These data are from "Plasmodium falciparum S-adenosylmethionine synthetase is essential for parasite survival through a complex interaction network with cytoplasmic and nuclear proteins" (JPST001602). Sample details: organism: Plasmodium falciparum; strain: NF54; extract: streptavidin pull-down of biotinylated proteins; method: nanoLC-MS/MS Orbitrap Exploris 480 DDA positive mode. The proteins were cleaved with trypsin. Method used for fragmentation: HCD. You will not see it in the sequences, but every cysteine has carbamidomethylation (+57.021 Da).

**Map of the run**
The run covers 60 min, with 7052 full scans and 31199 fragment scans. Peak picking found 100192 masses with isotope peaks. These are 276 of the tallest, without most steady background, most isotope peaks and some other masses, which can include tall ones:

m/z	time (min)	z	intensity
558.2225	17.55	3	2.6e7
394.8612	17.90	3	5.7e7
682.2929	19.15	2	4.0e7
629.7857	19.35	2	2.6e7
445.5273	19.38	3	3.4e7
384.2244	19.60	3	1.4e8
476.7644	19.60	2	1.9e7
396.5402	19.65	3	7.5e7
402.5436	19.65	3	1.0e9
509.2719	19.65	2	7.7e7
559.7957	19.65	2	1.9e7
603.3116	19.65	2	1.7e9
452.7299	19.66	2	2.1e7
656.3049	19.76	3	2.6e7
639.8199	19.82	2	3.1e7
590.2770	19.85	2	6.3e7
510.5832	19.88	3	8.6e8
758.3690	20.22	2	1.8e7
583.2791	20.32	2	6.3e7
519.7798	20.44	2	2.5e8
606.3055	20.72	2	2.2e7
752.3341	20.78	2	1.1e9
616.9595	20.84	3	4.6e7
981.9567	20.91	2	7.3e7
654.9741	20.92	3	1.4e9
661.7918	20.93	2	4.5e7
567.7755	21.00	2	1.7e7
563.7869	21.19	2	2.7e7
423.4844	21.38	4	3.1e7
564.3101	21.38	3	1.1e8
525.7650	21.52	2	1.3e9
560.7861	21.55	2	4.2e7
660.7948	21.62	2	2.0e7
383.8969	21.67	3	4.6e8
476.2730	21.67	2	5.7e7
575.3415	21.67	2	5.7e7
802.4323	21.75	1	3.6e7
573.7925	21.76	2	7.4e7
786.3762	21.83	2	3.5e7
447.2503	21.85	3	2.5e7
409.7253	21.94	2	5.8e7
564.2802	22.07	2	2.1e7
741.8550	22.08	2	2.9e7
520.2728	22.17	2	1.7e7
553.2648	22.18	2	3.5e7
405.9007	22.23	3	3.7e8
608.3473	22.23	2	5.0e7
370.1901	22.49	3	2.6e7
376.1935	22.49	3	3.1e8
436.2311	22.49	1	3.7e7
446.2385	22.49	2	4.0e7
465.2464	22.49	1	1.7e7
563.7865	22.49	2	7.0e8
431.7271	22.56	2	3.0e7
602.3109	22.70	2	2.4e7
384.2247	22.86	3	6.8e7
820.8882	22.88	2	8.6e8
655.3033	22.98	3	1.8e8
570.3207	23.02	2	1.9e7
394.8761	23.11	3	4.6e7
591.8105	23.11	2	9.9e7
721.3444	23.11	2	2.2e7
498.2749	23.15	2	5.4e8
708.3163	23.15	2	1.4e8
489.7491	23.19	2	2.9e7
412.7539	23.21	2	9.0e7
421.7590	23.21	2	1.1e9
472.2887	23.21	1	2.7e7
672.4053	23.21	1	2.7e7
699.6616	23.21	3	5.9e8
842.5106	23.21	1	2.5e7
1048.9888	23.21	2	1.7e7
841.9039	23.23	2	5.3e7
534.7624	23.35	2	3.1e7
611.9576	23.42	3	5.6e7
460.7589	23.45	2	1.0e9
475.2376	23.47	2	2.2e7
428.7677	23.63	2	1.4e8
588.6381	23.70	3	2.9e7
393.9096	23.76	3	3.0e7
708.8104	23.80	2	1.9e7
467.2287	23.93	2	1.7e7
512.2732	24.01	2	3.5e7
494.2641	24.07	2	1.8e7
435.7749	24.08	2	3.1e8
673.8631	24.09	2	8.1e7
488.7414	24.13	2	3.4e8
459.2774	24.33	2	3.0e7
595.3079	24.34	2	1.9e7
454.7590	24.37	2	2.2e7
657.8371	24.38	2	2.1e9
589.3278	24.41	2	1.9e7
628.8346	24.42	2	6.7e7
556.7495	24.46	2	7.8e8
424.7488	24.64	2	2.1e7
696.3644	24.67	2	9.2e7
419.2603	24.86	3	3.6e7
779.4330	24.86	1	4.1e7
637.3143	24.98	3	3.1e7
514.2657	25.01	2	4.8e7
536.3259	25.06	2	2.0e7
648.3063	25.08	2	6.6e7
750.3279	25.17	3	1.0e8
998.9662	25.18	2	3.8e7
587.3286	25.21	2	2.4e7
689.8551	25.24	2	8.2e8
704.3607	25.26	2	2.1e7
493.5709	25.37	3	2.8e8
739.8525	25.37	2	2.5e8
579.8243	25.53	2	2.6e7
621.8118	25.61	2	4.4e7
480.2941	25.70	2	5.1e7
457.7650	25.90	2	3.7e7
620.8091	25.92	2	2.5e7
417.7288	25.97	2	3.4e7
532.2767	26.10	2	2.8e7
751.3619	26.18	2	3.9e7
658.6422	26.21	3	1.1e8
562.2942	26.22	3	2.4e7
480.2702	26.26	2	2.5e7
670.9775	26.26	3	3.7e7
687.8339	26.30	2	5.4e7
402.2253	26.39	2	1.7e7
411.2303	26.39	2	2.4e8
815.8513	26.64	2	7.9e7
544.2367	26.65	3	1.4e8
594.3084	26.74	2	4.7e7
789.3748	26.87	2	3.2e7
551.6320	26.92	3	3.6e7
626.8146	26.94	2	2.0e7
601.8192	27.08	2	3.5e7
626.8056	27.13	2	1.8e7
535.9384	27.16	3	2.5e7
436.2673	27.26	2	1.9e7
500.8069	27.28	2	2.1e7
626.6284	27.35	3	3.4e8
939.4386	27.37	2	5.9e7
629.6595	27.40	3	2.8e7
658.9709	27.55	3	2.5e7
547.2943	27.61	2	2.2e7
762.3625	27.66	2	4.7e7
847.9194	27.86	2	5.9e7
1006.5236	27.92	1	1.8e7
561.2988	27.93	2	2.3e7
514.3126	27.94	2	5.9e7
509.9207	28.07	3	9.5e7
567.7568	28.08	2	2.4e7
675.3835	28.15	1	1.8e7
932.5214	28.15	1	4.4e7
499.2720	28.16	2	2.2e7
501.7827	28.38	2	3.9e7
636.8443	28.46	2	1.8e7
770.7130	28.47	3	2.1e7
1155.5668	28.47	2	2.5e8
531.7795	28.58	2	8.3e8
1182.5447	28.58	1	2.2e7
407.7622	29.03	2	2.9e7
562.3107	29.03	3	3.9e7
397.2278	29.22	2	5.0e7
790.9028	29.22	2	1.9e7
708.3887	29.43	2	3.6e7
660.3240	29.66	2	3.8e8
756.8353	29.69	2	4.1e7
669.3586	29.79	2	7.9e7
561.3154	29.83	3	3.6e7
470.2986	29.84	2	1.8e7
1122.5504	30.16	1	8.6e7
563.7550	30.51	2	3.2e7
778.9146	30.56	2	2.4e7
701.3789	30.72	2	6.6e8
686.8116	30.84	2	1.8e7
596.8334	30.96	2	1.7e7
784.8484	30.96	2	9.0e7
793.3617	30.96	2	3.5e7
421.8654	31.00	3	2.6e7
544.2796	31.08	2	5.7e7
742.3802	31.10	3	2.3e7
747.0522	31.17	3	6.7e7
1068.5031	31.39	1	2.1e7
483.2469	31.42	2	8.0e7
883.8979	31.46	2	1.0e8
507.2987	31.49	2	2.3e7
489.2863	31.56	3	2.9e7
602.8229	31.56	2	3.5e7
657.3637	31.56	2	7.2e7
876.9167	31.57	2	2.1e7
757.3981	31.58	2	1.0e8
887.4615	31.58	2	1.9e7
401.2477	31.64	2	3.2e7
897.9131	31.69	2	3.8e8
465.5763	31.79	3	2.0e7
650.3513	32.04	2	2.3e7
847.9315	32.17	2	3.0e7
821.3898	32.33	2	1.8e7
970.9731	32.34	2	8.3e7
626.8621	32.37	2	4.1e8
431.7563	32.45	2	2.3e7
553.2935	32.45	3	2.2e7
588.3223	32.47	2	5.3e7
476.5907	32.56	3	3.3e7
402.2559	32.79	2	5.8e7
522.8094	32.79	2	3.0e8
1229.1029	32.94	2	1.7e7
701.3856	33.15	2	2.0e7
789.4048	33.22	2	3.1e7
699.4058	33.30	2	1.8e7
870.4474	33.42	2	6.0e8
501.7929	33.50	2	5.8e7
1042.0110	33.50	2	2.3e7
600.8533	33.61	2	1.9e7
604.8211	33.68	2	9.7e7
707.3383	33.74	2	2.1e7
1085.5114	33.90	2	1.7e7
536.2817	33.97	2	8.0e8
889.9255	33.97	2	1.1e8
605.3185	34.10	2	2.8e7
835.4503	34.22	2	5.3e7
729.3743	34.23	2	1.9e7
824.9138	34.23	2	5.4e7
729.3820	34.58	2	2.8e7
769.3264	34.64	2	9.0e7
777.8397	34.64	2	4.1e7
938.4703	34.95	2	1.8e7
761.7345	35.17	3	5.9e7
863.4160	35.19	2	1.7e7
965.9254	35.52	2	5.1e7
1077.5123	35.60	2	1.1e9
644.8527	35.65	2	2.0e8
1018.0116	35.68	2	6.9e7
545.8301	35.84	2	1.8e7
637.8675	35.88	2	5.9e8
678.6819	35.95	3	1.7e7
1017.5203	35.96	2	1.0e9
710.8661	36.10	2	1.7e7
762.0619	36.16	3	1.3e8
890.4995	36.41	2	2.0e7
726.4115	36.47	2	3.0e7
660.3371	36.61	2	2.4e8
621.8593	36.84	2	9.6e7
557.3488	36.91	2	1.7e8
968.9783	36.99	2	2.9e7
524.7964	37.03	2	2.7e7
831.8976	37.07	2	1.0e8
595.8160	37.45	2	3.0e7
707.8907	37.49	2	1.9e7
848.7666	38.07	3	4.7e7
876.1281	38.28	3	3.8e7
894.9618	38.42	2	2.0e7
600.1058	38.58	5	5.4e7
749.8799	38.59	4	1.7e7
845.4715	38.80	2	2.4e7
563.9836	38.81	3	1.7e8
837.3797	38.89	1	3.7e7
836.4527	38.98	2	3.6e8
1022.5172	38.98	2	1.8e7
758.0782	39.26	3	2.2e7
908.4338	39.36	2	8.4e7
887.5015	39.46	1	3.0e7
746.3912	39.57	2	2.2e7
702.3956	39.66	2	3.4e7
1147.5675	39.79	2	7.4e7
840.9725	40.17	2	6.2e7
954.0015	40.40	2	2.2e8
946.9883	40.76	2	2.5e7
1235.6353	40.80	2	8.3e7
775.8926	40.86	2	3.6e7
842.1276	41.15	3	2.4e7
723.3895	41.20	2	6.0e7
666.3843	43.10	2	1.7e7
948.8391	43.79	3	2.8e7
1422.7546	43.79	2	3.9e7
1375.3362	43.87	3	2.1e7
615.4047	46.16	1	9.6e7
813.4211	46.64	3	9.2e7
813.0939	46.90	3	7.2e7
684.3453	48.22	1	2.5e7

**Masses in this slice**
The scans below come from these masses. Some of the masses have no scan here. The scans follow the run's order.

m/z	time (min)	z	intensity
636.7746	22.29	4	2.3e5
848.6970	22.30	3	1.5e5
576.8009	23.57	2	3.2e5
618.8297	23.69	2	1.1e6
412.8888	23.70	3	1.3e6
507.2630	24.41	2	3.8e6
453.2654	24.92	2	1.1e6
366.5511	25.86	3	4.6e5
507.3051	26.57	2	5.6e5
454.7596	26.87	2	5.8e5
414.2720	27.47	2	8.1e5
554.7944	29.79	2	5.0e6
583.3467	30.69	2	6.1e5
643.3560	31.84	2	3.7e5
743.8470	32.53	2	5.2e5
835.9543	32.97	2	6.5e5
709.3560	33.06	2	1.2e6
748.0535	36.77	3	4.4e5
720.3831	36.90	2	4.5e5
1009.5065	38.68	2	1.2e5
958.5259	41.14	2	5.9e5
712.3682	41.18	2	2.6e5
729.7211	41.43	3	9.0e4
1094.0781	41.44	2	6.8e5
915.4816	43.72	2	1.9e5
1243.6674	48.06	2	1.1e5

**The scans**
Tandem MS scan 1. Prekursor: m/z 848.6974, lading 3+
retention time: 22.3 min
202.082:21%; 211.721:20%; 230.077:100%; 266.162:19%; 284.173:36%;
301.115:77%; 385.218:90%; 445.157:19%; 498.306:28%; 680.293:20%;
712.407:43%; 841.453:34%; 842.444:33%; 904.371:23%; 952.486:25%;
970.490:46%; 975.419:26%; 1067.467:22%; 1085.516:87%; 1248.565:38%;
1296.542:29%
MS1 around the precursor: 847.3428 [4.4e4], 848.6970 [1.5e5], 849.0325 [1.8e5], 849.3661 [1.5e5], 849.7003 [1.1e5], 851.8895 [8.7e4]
Identified fragments: 284.173 y2 +HK, 385.218 y3 +T, 498.306 y4 +I, 712.407 y6 +DV, 841.453 y7 +E, 970.490 y8 +E, 1085.516 y9 +D, 1248.565 y10 +Y, 975.419 y16^2, 230.077 b2 +ND, 301.115 b3 +A, 266.162 y2-18, 952.486 y8-18, 202.082 a2, 445.157 int(EEGE)
Proposed peptide: NDAYMKEEGEEYDEEDVITHK [99%]

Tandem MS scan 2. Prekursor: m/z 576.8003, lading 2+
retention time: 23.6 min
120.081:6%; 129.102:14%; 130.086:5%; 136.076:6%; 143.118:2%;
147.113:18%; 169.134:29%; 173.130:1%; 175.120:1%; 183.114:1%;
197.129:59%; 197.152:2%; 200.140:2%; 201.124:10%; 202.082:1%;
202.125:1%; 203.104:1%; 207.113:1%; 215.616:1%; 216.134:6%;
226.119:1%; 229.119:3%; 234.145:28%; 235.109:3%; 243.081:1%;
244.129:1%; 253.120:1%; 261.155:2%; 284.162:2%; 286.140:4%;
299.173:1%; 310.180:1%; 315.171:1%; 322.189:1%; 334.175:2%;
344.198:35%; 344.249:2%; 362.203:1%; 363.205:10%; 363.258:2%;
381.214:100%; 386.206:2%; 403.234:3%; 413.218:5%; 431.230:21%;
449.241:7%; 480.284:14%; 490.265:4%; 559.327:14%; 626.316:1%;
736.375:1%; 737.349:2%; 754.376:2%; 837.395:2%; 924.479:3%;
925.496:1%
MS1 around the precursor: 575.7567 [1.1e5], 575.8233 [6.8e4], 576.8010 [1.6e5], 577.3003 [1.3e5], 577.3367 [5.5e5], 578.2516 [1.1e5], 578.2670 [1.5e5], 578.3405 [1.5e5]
Identified fragments: 147.113 y1 +K, 261.155 y2 +N, 362.203 y3 +T, 626.316 y5 +TY, 754.376 y6 +Q, 924.479 y8 +GI, 229.119 b2 +DL, 286.140 b3 +G, 129.102 y1-18, 130.086 y1-17, 244.129 y2-17, 737.349 y6-17, 381.214 b4-18, 201.124 a2, 299.173 int(GIQ), 136.076 imm(Y)
Proposed peptide: DLGIQTYTNK [99%]

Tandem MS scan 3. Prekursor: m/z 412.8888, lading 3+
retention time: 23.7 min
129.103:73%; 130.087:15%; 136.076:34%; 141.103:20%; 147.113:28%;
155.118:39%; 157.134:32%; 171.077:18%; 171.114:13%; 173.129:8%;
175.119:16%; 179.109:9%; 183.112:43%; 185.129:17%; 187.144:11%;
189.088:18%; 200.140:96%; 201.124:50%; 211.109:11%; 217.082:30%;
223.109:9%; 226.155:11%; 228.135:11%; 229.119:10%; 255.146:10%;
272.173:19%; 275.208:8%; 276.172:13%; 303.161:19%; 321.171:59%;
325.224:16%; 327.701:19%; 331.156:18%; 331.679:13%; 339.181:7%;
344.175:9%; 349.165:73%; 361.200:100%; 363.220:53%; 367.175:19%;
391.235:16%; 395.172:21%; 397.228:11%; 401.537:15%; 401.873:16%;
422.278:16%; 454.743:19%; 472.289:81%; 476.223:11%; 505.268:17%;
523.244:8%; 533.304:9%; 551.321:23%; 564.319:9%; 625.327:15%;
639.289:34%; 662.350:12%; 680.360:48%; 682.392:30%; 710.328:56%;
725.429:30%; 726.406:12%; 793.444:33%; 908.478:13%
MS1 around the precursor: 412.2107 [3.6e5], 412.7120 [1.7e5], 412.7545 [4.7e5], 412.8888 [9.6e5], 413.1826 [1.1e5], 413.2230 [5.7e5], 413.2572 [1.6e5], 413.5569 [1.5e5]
Identified fragments: 147.113 y1 +K, 275.208 y2 +K, 422.278 y3 +F, 551.321 y4 +E, 680.360 y5 +E, 793.444 y6 +I, 397.228 y6^2, 908.478 y7 +D, 454.743 y7^2, 505.268 y8^2 +T, 228.135 b2 +NI, 129.103 y1-18, 130.087 y1-17, 533.304 y4-18, 662.350 y5-18, 331.679 y5-18^2, 211.109 b2-17, 200.140 a2
Proposed peptide: NITDIEEFKK [99%]

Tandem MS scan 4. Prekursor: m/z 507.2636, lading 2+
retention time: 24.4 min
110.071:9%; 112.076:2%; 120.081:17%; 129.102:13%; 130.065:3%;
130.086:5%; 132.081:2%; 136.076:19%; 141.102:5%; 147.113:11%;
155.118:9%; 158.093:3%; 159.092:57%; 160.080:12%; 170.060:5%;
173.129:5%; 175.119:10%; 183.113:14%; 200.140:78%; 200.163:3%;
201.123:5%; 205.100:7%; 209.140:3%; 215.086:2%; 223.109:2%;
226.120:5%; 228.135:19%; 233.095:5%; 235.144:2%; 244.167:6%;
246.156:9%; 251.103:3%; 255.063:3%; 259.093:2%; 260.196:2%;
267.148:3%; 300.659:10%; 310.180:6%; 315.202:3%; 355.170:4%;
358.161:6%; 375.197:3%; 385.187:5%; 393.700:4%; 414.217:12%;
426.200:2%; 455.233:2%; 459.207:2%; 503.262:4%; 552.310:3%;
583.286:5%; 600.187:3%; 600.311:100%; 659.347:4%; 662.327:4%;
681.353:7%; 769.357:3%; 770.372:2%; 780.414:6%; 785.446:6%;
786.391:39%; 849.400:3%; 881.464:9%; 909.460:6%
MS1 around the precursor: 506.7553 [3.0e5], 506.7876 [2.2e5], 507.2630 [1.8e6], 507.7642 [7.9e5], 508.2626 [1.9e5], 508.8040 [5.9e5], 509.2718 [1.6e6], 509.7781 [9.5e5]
Identified fragments: 175.119 y1 +R, 246.156 y2 +A, 375.197 y3 +E, 503.262 y4 +Q, 600.311 y5 +P, 300.659 y5^2, 786.391 y6 +W, 393.700 y6^2, 228.135 b2 +NL, 414.217 b3 +W, 158.093 y1-17, 583.286 y5-17, 385.187 y6-17^2, 881.464 y7-18, 200.140 a2, 226.120 int(PQ), 426.200 int(PQEA), 159.092 imm(W)
Proposed peptide: NLWPQEAR [99%]

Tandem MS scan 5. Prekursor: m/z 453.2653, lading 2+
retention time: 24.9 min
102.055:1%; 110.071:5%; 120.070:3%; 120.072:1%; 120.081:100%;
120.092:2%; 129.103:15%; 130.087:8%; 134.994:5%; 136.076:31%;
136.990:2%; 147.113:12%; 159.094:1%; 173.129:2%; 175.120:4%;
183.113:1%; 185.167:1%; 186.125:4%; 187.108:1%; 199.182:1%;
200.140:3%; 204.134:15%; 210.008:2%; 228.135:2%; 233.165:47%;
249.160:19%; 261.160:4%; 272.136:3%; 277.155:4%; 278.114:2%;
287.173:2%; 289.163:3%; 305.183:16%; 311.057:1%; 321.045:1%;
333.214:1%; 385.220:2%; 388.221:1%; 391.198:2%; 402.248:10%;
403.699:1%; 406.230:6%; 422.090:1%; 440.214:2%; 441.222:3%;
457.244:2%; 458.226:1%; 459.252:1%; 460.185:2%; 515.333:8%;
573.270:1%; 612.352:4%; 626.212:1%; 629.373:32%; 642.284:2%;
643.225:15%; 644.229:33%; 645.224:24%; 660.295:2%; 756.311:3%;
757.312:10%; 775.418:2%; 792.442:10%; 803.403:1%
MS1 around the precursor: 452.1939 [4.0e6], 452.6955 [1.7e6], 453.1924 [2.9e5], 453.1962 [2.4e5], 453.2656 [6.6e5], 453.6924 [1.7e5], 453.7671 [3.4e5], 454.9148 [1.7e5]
Identified fragments: 175.120 y1 +R, 289.163 y2 +N, 402.248 y3 +I, 515.333 y4 +I, 629.373 y5 +N, 792.442 y6 +Y, 277.155 b2 +LY, 391.198 b3 +N, 272.136 y2-17, 385.220 y3-17, 612.352 y5-17, 775.418 y6-17, 249.160 a2, 136.076 imm(Y)
Proposed peptide: LYNIINR [99%]

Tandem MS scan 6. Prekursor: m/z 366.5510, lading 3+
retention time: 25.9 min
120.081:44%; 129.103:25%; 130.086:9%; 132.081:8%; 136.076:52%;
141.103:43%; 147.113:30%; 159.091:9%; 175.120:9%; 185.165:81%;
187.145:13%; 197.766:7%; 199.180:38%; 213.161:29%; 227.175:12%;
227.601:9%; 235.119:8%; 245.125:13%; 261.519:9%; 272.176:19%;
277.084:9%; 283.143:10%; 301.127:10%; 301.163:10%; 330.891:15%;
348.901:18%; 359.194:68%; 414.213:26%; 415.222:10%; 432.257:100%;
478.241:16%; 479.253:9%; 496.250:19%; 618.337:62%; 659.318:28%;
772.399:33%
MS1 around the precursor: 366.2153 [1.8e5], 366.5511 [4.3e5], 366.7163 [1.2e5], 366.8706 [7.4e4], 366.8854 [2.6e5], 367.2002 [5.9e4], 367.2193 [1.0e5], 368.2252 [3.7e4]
Identified fragments: 147.113 y1 +K, 359.194 y3 +PD, 496.250 y4 +H, 659.318 y5 +Y, 772.399 y6 +L, 213.161 b2 +IV, 129.103 y1-18, 130.086 y1-17, 478.241 y4-18, 185.165 a2, 199.180 int(LL-28), 227.175 int(LL), 235.119 int(HP), 414.213 int(LYH), 136.076 imm(Y)
Proposed peptide: IVLLYHPDK [99%]

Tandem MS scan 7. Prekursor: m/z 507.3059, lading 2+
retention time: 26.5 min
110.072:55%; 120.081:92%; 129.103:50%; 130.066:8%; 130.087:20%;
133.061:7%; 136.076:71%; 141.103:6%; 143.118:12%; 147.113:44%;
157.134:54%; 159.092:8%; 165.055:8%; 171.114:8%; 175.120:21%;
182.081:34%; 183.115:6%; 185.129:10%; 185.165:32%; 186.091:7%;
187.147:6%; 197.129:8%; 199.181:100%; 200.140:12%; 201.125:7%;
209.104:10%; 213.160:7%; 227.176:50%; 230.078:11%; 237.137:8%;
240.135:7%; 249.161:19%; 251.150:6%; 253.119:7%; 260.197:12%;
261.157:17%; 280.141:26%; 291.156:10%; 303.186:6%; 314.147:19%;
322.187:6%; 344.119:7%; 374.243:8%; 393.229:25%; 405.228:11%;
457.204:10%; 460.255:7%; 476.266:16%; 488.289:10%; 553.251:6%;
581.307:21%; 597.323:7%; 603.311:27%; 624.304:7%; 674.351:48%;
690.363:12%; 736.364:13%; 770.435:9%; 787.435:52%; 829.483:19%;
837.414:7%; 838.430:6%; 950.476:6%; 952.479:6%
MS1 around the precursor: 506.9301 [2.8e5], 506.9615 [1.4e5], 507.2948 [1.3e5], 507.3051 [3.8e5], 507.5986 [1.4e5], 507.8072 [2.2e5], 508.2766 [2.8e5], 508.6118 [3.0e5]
Identified fragments: 147.113 y1 +K, 261.157 y2 +N, 374.243 y3 +L, 488.289 y4 +N, 603.311 y5 +N(+0.98), 674.351 y6 +A, 787.435 y7 +L, 227.176 b2 +LL, 129.103 y1-18, 130.087 y1-17, 199.181 a2, 457.204 int(N(+0.98)NLN)
Proposed peptide: LLLAN(+0.98)NLNK [85%] / LLLANN(+0.98)LNK [10%]
Same sequence; the site is what is uncertain.

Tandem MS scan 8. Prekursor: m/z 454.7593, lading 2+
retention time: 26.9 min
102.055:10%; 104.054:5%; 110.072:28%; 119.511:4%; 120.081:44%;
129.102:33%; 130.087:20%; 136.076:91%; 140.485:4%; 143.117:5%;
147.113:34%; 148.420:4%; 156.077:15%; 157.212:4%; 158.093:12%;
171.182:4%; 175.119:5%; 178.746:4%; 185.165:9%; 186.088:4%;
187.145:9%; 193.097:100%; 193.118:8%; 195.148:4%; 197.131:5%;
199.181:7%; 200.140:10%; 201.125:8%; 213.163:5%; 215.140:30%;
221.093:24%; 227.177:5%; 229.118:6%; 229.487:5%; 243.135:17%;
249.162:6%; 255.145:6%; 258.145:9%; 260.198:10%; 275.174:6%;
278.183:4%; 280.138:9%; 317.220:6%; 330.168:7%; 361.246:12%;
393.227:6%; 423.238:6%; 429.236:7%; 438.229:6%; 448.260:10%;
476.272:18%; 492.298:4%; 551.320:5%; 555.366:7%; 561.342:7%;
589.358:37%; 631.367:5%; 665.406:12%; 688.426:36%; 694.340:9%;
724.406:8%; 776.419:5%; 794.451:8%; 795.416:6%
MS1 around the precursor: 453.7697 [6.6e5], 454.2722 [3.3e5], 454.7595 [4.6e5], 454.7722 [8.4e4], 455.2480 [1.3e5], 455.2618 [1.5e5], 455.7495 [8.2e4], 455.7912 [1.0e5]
Identified fragments: 147.113 y1 +K, 260.198 y2 +L, 361.246 y3 +T, 476.272 y4 +D, 589.358 y5 +L, 688.426 y6 +V, 221.093 b2 +GY, 129.102 y1-18, 130.087 y1-17, 193.097 a2, 187.145 int(TL-28), 197.131 int(TL-18), 201.125 int(LD-28), 215.140 int(TL), 229.118 int(LD), 330.168 int(LDT), 429.236 int(VLDT), 136.076 imm(Y)
Proposed peptide: GYVLDTLK [99%]

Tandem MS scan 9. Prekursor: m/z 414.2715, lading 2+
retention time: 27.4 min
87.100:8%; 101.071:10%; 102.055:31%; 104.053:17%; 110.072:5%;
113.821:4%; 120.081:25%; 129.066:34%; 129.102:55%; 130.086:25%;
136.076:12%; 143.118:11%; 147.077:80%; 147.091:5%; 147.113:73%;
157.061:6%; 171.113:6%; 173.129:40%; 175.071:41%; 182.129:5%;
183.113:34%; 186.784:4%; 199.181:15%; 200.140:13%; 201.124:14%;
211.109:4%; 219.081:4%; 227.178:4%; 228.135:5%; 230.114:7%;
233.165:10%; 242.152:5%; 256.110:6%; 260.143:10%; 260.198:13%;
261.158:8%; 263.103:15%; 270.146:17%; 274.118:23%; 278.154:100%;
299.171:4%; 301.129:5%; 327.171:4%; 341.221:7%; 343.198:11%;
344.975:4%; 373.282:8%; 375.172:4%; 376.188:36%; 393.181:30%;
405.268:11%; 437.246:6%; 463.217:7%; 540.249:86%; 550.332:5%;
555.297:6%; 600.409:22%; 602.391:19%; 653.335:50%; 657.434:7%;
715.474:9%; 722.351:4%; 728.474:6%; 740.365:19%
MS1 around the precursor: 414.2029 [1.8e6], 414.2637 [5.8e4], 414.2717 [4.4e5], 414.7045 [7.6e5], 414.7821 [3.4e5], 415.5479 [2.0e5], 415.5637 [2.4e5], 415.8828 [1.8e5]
Identified fragments: no ion series assigned
Proposed peptide: none found

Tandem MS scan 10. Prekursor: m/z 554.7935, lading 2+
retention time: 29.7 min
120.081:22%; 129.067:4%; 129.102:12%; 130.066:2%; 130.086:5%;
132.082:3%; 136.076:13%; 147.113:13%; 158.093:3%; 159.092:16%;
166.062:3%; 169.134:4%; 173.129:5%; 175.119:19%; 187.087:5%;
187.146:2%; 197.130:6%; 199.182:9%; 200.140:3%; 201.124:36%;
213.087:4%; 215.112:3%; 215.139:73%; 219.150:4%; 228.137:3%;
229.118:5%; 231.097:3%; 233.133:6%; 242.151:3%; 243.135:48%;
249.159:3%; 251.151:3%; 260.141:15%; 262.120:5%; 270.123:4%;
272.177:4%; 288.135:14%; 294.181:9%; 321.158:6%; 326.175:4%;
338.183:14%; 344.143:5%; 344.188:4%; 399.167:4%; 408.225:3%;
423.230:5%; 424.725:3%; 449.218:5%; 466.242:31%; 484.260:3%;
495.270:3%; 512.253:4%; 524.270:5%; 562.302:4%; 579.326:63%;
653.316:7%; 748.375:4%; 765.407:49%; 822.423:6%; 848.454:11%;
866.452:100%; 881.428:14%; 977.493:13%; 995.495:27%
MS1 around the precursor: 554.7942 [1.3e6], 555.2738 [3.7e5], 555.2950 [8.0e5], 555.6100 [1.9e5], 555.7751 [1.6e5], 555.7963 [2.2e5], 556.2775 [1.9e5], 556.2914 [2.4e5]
Identified fragments: 175.119 y1 +R, 338.183 y2 +Y, 466.242 y3 +Q, 579.326 y4 +L, 765.407 y5 +W, 866.452 y6 +T, 995.495 y7 +E, 243.135 b2 +LE, 158.093 y1-17, 321.158 y2-17, 449.218 y3-17, 562.302 y4-17, 748.375 y5-17, 424.725 y6-18^2, 977.493 y7-18, 326.175 b3-18, 512.253 b4-18, 215.139 a2, 213.087 int(ET-18), 231.097 int(ET), 242.151 int(LQ), 260.141 int(TW-28), 270.123 int(TW-18), 288.135 int(TW), 136.076 imm(Y), 159.092 imm(W)
Proposed peptide: LETWLQYR [99%]

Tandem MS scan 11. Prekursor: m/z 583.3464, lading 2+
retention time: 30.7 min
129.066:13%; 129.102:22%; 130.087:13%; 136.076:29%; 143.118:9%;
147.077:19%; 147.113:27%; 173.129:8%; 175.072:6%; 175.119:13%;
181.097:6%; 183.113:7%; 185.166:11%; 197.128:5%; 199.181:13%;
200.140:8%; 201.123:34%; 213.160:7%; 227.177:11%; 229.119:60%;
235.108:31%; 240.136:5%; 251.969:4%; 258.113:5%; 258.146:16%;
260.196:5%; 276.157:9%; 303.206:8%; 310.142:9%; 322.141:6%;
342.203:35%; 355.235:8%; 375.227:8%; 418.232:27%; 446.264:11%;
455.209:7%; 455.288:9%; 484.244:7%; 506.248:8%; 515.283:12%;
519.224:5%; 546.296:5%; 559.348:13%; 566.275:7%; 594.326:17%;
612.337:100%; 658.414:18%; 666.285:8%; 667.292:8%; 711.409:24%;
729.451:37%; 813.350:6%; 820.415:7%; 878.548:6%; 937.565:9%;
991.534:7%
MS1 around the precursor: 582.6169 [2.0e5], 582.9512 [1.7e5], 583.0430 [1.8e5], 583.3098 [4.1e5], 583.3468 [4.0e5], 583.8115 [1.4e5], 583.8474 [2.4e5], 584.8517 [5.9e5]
Identified fragments: 147.113 y1 +K, 303.206 y3 +GV, 418.232 y4 +N(+0.98), 515.283 y5 +P, 258.146 y5^2, 612.337 y6 +P, 711.409 y7 +V, 229.119 b2 +VE, 342.203 b3 +L, 455.288 b4 +L, 129.102 y1-18, 130.087 y1-17, 201.123 a2, 185.166 int(LV-28), 197.128 int(VP), 199.181 int(LL-28), 213.160 int(LV), 227.177 int(LL), 310.142 int(PPN(+0.98))
Proposed peptide: VELLVPPN(+0.98)GVK [98%]

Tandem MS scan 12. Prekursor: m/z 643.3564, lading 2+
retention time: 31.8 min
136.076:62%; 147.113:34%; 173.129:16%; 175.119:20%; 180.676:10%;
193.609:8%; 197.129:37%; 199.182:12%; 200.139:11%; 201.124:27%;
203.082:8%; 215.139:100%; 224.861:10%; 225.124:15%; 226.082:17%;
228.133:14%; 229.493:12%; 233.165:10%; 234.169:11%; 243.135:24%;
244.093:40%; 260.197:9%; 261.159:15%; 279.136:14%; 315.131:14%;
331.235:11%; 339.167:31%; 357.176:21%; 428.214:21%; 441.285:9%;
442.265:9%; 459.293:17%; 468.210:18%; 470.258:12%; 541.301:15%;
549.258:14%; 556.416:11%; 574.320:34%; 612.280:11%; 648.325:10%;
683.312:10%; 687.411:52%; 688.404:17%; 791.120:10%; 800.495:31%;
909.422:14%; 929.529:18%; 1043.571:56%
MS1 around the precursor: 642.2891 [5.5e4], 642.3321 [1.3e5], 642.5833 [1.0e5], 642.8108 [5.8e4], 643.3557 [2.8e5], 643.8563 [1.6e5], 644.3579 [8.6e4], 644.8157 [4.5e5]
Identified fragments: 147.113 y1 +K, 260.197 y2 +I, 331.235 y3 +A, 459.293 y4 +Q, 574.320 y5 +D, 687.411 y6 +I, 800.495 y7 +L, 929.529 y8 +E, 1043.571 y9 +N, 243.135 b2 +EI, 357.176 b3 +N, 441.285 y4-18, 442.265 y4-17, 225.124 b2-18, 339.167 b3-18, 468.210 b4-18, 215.139 a2, 200.139 int(IN-28), 226.082 int(NE-18), 228.133 int(IN), 244.093 int(NE), 315.131 int(DQA), 428.214 int(IDQA), 470.258 int(INEL)
Proposed peptide: EINELIDQAIK [99%]

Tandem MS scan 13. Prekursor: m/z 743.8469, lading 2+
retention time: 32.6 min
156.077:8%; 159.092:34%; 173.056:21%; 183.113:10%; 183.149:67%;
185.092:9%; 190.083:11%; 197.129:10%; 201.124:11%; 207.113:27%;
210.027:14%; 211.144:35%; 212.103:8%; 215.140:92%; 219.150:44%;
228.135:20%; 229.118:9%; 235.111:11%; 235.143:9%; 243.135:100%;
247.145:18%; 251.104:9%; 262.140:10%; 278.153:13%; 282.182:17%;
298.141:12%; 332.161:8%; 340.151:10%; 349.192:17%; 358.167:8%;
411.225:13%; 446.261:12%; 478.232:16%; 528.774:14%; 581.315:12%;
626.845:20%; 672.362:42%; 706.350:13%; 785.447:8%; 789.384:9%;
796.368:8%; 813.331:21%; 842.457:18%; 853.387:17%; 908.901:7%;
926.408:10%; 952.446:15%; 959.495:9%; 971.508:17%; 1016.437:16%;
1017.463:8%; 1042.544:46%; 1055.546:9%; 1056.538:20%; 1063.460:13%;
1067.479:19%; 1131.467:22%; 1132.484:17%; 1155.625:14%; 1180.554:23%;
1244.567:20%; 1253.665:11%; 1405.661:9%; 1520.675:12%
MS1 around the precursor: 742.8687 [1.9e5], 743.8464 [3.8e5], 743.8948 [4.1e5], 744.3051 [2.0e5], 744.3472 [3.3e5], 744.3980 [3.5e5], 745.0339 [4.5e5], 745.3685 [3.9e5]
Identified fragments: 278.153 y2 +MK, 349.192 y3 +A, 478.232 y4 +E, 706.350 y6 +DI, 853.387 y7 +M(+15.99), 1016.437 y8 +Y, 1131.467 y9 +D, 1244.567 y10 +L, 243.135 b2 +LE, 332.161 y3-17, 789.384 y7-64, 952.446 y8-64, 1067.479 y9-64, 1180.554 y10-64, 215.140 a2
Proposed peptide: LELDYM(+15.99)DIEAMK [99%]
Another precursor seems to contribute: AYPLAEGLPEAIDK [z=2] - 235.111 b2, 262.140 y2, 446.261 y4, 672.362 y6, 785.447 y7, 971.508 y9, 1042.544 y10, 1155.625 y11

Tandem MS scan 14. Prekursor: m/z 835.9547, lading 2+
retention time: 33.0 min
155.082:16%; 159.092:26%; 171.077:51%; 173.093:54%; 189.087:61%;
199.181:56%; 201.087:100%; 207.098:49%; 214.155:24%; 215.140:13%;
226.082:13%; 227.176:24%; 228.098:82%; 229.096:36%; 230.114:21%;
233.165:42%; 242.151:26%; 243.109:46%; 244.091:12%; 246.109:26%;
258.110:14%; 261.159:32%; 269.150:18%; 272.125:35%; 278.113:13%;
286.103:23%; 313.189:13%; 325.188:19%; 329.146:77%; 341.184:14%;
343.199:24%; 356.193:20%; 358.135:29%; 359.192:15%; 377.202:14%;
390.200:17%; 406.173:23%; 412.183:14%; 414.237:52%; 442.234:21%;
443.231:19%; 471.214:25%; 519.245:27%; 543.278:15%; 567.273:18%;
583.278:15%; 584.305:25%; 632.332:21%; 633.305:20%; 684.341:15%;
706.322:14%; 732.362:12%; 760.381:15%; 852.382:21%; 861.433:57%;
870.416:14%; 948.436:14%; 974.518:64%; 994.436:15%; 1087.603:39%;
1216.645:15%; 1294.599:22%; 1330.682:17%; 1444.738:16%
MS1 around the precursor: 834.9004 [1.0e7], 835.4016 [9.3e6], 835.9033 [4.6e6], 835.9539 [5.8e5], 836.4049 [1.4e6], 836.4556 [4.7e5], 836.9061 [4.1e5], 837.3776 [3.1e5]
Identified fragments: 390.200 y3 +NEK, 519.245 y4 +E, 632.332 y5 +L, 760.381 y6 +Q, 861.433 y7 +T, 974.518 y8 +I, 1087.603 y9 +I, 1216.645 y10 +E, 1330.682 y11 +N, 1444.738 y12 +N, 227.176 b2 +II, 584.305 b5 +NNE, 567.273 b5-17, 199.181 a2, 325.188 int(ITQ-18), 343.199 int(ITQ), 358.135 int(NNE)
Proposed peptide: IINNEIITQLENEK [99%]

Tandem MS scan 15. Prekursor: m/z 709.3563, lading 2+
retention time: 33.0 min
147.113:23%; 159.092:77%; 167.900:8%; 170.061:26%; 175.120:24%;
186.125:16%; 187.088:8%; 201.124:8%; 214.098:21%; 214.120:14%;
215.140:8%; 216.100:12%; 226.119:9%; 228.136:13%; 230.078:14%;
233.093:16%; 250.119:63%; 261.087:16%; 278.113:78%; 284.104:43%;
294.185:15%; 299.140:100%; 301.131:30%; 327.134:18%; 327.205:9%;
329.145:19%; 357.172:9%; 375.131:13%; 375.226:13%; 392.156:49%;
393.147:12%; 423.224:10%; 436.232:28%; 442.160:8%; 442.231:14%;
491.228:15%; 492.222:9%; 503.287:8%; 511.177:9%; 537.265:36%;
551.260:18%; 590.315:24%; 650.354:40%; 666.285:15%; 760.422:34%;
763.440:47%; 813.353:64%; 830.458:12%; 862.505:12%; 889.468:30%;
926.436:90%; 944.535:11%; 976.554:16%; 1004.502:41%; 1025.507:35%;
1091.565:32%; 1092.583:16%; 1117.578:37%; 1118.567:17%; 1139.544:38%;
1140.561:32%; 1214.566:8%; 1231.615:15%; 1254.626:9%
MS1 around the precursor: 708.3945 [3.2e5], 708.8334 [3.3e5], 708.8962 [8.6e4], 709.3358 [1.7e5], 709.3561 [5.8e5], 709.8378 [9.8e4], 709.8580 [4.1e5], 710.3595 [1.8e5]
Identified fragments: 147.113 y1 +K, 294.185 y2 +F, 423.224 y3 +E, 537.265 y4 +N, 650.354 y5 +I, 763.440 y6 +I, 862.505 y7 +V, 976.554 y8 +N, 1091.565 y9 +D, 1254.626 y10 +Y, 327.134 b2 +YY, 442.160 b3 +D, 299.140 a2, 327.205 int(NVI), 329.145 int(DNV), 442.231 int(DNVI)
Proposed peptide: YYDNVIINEFK [99%]
Another precursor seems to contribute: NYNVLFDDNFR [z=2] - 175.120 y1, 278.113 b2, 392.156 b3, 436.232 y3, 491.228 b4, 551.260 y4, 666.285 y5, 813.353 y6, 926.436 y7, 1025.507 y8, 1139.544 y9

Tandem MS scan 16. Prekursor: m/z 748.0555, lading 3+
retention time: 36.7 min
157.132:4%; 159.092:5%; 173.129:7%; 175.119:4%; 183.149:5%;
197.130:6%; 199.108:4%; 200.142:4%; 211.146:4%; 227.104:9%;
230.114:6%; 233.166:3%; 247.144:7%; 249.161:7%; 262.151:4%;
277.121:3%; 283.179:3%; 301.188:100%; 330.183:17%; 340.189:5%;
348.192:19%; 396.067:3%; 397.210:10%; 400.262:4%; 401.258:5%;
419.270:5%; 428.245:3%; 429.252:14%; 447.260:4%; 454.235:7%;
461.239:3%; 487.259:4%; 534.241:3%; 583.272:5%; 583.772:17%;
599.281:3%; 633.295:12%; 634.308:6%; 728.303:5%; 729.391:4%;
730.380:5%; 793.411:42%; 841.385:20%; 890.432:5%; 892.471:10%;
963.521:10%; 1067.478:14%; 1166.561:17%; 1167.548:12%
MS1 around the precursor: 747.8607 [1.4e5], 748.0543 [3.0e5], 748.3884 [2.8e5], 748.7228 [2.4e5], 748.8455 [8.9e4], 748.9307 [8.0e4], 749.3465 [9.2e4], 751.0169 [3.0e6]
Identified fragments: 454.235 y4, 583.272 y5 +E, 793.411 y7 +PI, 397.210 y7^2, 892.471 y8 +V, 963.521 y9 +A, 728.303 b6, 841.385 b7 +I, 1067.478 b9 +PE, 534.241 b9^2, 1166.561 b10 +V, 583.772 b10^2, 340.189 int(EIP)
Proposed peptide: SNHPYEIPEVIAVPIEYGSK [90%]

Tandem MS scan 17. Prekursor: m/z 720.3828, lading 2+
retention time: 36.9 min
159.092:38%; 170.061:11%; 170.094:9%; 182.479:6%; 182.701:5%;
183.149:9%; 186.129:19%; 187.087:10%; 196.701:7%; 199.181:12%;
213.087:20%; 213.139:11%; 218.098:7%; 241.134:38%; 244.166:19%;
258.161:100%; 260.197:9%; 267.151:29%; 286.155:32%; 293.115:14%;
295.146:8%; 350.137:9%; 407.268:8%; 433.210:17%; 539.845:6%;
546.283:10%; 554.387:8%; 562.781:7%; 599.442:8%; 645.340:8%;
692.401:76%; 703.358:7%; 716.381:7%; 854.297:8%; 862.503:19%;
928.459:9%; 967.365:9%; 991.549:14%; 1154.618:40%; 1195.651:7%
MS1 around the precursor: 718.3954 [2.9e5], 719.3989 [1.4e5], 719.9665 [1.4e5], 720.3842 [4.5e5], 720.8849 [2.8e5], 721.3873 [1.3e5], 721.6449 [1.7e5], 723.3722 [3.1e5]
Identified fragments: 260.197 y2 +IK, 407.268 y3 +F, 692.401 y6 +PST, 862.503 y8 +GI, 991.549 y9 +E, 1154.618 y10 +Y, 286.155 b2 +WV, 258.161 a2, 293.115 int(YE), 350.137 int(YEG), 433.210 int(PSTF), 159.092 imm(W)
Proposed peptide: WVYEGIPSTFIK [99%]

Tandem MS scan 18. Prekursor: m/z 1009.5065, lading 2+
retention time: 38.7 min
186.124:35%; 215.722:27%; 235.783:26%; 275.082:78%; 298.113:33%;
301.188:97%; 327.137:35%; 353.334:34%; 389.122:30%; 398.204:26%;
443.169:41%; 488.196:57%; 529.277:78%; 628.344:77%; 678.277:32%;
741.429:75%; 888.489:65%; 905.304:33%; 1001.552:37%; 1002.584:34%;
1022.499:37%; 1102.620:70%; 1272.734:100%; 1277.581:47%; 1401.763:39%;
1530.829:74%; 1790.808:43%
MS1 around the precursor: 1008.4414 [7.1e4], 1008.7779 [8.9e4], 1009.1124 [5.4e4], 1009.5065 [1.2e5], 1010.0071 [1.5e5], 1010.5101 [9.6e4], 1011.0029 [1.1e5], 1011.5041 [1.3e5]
Identified fragments: 301.188 y3 +PGK, 529.277 y5 +NN, 628.344 y6 +V, 741.429 y7 +L, 888.489 y8 +F, 1102.620 y10 +TI, 1272.734 y12 +GL, 1401.763 y13 +E, 1530.829 y14 +E, 275.082 b3 +GGC, 389.122 b4 +N, 488.196 b5 +V, 1277.581 b12, 186.124 y2-18, 398.204 y4-17
Proposed peptide: GGCNVEEGLTIFLVNNPGK [99%]

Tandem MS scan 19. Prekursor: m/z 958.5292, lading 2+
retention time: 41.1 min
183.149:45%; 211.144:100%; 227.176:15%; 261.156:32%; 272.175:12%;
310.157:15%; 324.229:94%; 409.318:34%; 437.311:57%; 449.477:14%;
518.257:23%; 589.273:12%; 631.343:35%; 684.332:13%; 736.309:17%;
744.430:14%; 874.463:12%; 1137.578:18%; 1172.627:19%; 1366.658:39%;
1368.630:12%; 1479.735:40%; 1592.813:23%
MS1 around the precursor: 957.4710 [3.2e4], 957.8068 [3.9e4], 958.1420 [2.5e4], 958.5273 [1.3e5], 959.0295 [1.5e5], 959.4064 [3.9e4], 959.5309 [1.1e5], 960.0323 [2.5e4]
Identified fragments: 261.156 y2 +NK, 518.257 y4 +EQ, 631.343 y5 +L, 744.430 y6 +I, 1137.578 y9 +TYE, 1366.658 y11 +DN, 1479.735 y12 +I, 1592.813 y13 +L, 211.144 b2 +LP, 324.229 b3 +L, 437.311 b4 +L, 1172.627 b10, 183.149 a2, 409.318 a4, 227.176 int(LL)
Proposed peptide: LPLLIDNTYEILEQNK [99%]

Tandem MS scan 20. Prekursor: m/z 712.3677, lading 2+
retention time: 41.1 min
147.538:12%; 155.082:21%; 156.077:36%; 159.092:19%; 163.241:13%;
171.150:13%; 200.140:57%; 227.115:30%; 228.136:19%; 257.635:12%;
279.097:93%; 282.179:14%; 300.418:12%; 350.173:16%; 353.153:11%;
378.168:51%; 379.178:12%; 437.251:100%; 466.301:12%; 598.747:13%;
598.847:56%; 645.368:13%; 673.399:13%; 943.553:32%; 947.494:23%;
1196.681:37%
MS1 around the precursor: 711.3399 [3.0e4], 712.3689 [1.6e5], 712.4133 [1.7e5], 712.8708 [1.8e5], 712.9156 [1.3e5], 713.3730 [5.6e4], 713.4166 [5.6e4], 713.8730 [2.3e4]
Identified fragments: 156.077 y1 +H, 227.115 y2 +A, 437.251 y4 +PL, 947.494 y8, 279.097 b2 +YD, 378.168 b3 +V, 350.173 a3, 282.179 int(PLA)
Proposed peptide: YDVVFSYLPLAH [99%]

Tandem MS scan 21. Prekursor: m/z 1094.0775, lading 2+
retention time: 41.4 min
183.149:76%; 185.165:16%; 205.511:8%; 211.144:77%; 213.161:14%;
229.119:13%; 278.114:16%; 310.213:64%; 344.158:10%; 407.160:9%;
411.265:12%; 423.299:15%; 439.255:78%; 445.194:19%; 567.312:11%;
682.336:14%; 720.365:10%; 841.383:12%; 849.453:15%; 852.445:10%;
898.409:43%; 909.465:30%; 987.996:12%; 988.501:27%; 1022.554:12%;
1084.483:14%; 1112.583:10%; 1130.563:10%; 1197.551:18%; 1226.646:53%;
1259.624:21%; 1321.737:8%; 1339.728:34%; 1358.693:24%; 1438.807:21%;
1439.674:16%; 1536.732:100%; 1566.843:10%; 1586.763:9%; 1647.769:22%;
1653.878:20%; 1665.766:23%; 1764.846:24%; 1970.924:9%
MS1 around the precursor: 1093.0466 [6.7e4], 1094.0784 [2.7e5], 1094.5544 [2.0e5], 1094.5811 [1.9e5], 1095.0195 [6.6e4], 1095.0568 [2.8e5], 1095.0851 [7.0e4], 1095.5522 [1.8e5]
Identified fragments: 278.114 y2 +VC, 407.160 y3 +E, 841.383 y7, 898.409 y8 +G, 1084.483 y10 +AD, 1197.551 y11 +L, 1439.674 y13 +EI, 1536.732 y14 +P, 1665.766 y15 +E, 1764.846 y16 +V, 987.996 y18^2 +PI, 213.161 b2 +LV, 310.213 b3 +P, 423.299 b4 +I, 1647.769 y15-18, 185.165 a2, 439.255 int(PIVE), 988.501 y18^2+i
Proposed peptide: LVPIVEPEILADGPHSIEVC [99%]

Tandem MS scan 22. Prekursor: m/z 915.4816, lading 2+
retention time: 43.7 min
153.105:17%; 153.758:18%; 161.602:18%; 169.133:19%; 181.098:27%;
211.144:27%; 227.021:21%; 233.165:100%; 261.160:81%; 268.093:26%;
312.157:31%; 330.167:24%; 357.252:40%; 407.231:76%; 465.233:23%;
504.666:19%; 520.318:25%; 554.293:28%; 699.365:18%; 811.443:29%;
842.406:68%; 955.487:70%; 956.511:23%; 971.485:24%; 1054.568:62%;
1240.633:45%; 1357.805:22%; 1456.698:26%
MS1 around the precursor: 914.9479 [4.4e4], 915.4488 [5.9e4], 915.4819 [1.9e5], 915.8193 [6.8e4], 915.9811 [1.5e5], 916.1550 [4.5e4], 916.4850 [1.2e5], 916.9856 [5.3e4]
Identified fragments: 407.231 y3 +PYK, 554.293 y4 +F, 842.406 y7 +SSN, 955.487 y8 +L, 1054.568 y9 +V, 1240.633 y10 +W, 1456.698 y12 +DT, 261.160 b2 +IF, 233.165 a2, 312.157 int(IDT-18), 330.167 int(IDT)
Proposed peptide: IFIDTWVLSSNFPYK [99%]

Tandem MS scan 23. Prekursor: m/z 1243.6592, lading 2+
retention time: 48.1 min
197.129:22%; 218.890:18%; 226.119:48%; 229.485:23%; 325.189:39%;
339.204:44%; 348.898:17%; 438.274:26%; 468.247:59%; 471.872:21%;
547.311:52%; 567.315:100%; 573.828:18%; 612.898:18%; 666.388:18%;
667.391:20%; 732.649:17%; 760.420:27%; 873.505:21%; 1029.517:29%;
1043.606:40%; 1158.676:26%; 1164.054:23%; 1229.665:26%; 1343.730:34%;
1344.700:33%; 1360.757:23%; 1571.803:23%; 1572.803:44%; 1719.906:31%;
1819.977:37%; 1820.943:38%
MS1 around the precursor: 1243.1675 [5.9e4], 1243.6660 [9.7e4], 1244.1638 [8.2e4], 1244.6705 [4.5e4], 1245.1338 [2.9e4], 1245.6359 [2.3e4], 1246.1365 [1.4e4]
Identified fragments: 547.311 y5, 760.420 y7 +NV, 873.505 y8 +L, 1043.606 y10 +GI, 1229.665 y12 +AN(+0.98), 1344.700 y13 +D, 1572.803 y15 +DI, 1719.906 y16 +F, 1820.943 y17 +T, 197.129 b2 +VP, 325.189 b3 +Q, 438.274 b4 +I, 567.315 b5 +E, 666.388 b6 +V, 1029.517 b9 +TFD, 226.119 int(PQ), 339.204 int(PQI), 468.247 int(PQIE)
Proposed peptide: VPQIEVTFDIDAN(+0.98)GILNVTAVEK [98%]

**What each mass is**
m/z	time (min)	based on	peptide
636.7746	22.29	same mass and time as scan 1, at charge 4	NDAYMKEEGEEYDEEDVITHK
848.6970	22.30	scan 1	NDAYMKEEGEEYDEEDVITHK
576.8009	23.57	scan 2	DLGIQTYTNK
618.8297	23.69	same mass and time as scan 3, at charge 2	NITDIEEFKK
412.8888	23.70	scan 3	NITDIEEFKK
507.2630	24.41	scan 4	NLWPQEAR
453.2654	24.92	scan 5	LYNIINR
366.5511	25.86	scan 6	IVLLYHPDK
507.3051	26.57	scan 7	LLLAN(+0.98)NLNK (site uncertain)
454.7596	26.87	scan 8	GYVLDTLK
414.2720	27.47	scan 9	no label
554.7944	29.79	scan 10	LETWLQYR
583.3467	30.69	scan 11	VELLVPPN(+0.98)GVK
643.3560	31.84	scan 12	EINELIDQAIK
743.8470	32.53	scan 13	LELDYM(+15.99)DIEAMK
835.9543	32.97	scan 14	IINNEIITQLENEK
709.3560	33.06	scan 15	YYDNVIINEFK
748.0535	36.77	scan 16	SNHPYEIPEVIAVPIEYGSK
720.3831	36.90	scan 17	WVYEGIPSTFIK
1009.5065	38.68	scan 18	GGCNVEEGLTIFLVNNPGK
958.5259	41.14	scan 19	LPLLIDNTYEILEQNK
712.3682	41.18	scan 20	YDVVFSYLPLAH
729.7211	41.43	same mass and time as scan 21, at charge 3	LVPIVEPEILADGPHSIEVC
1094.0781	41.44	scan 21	LVPIVEPEILADGPHSIEVC
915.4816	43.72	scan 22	IFIDTWVLSSNFPYK
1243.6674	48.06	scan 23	VPQIEVTFDIDAN(+0.98)GILNVTAVEK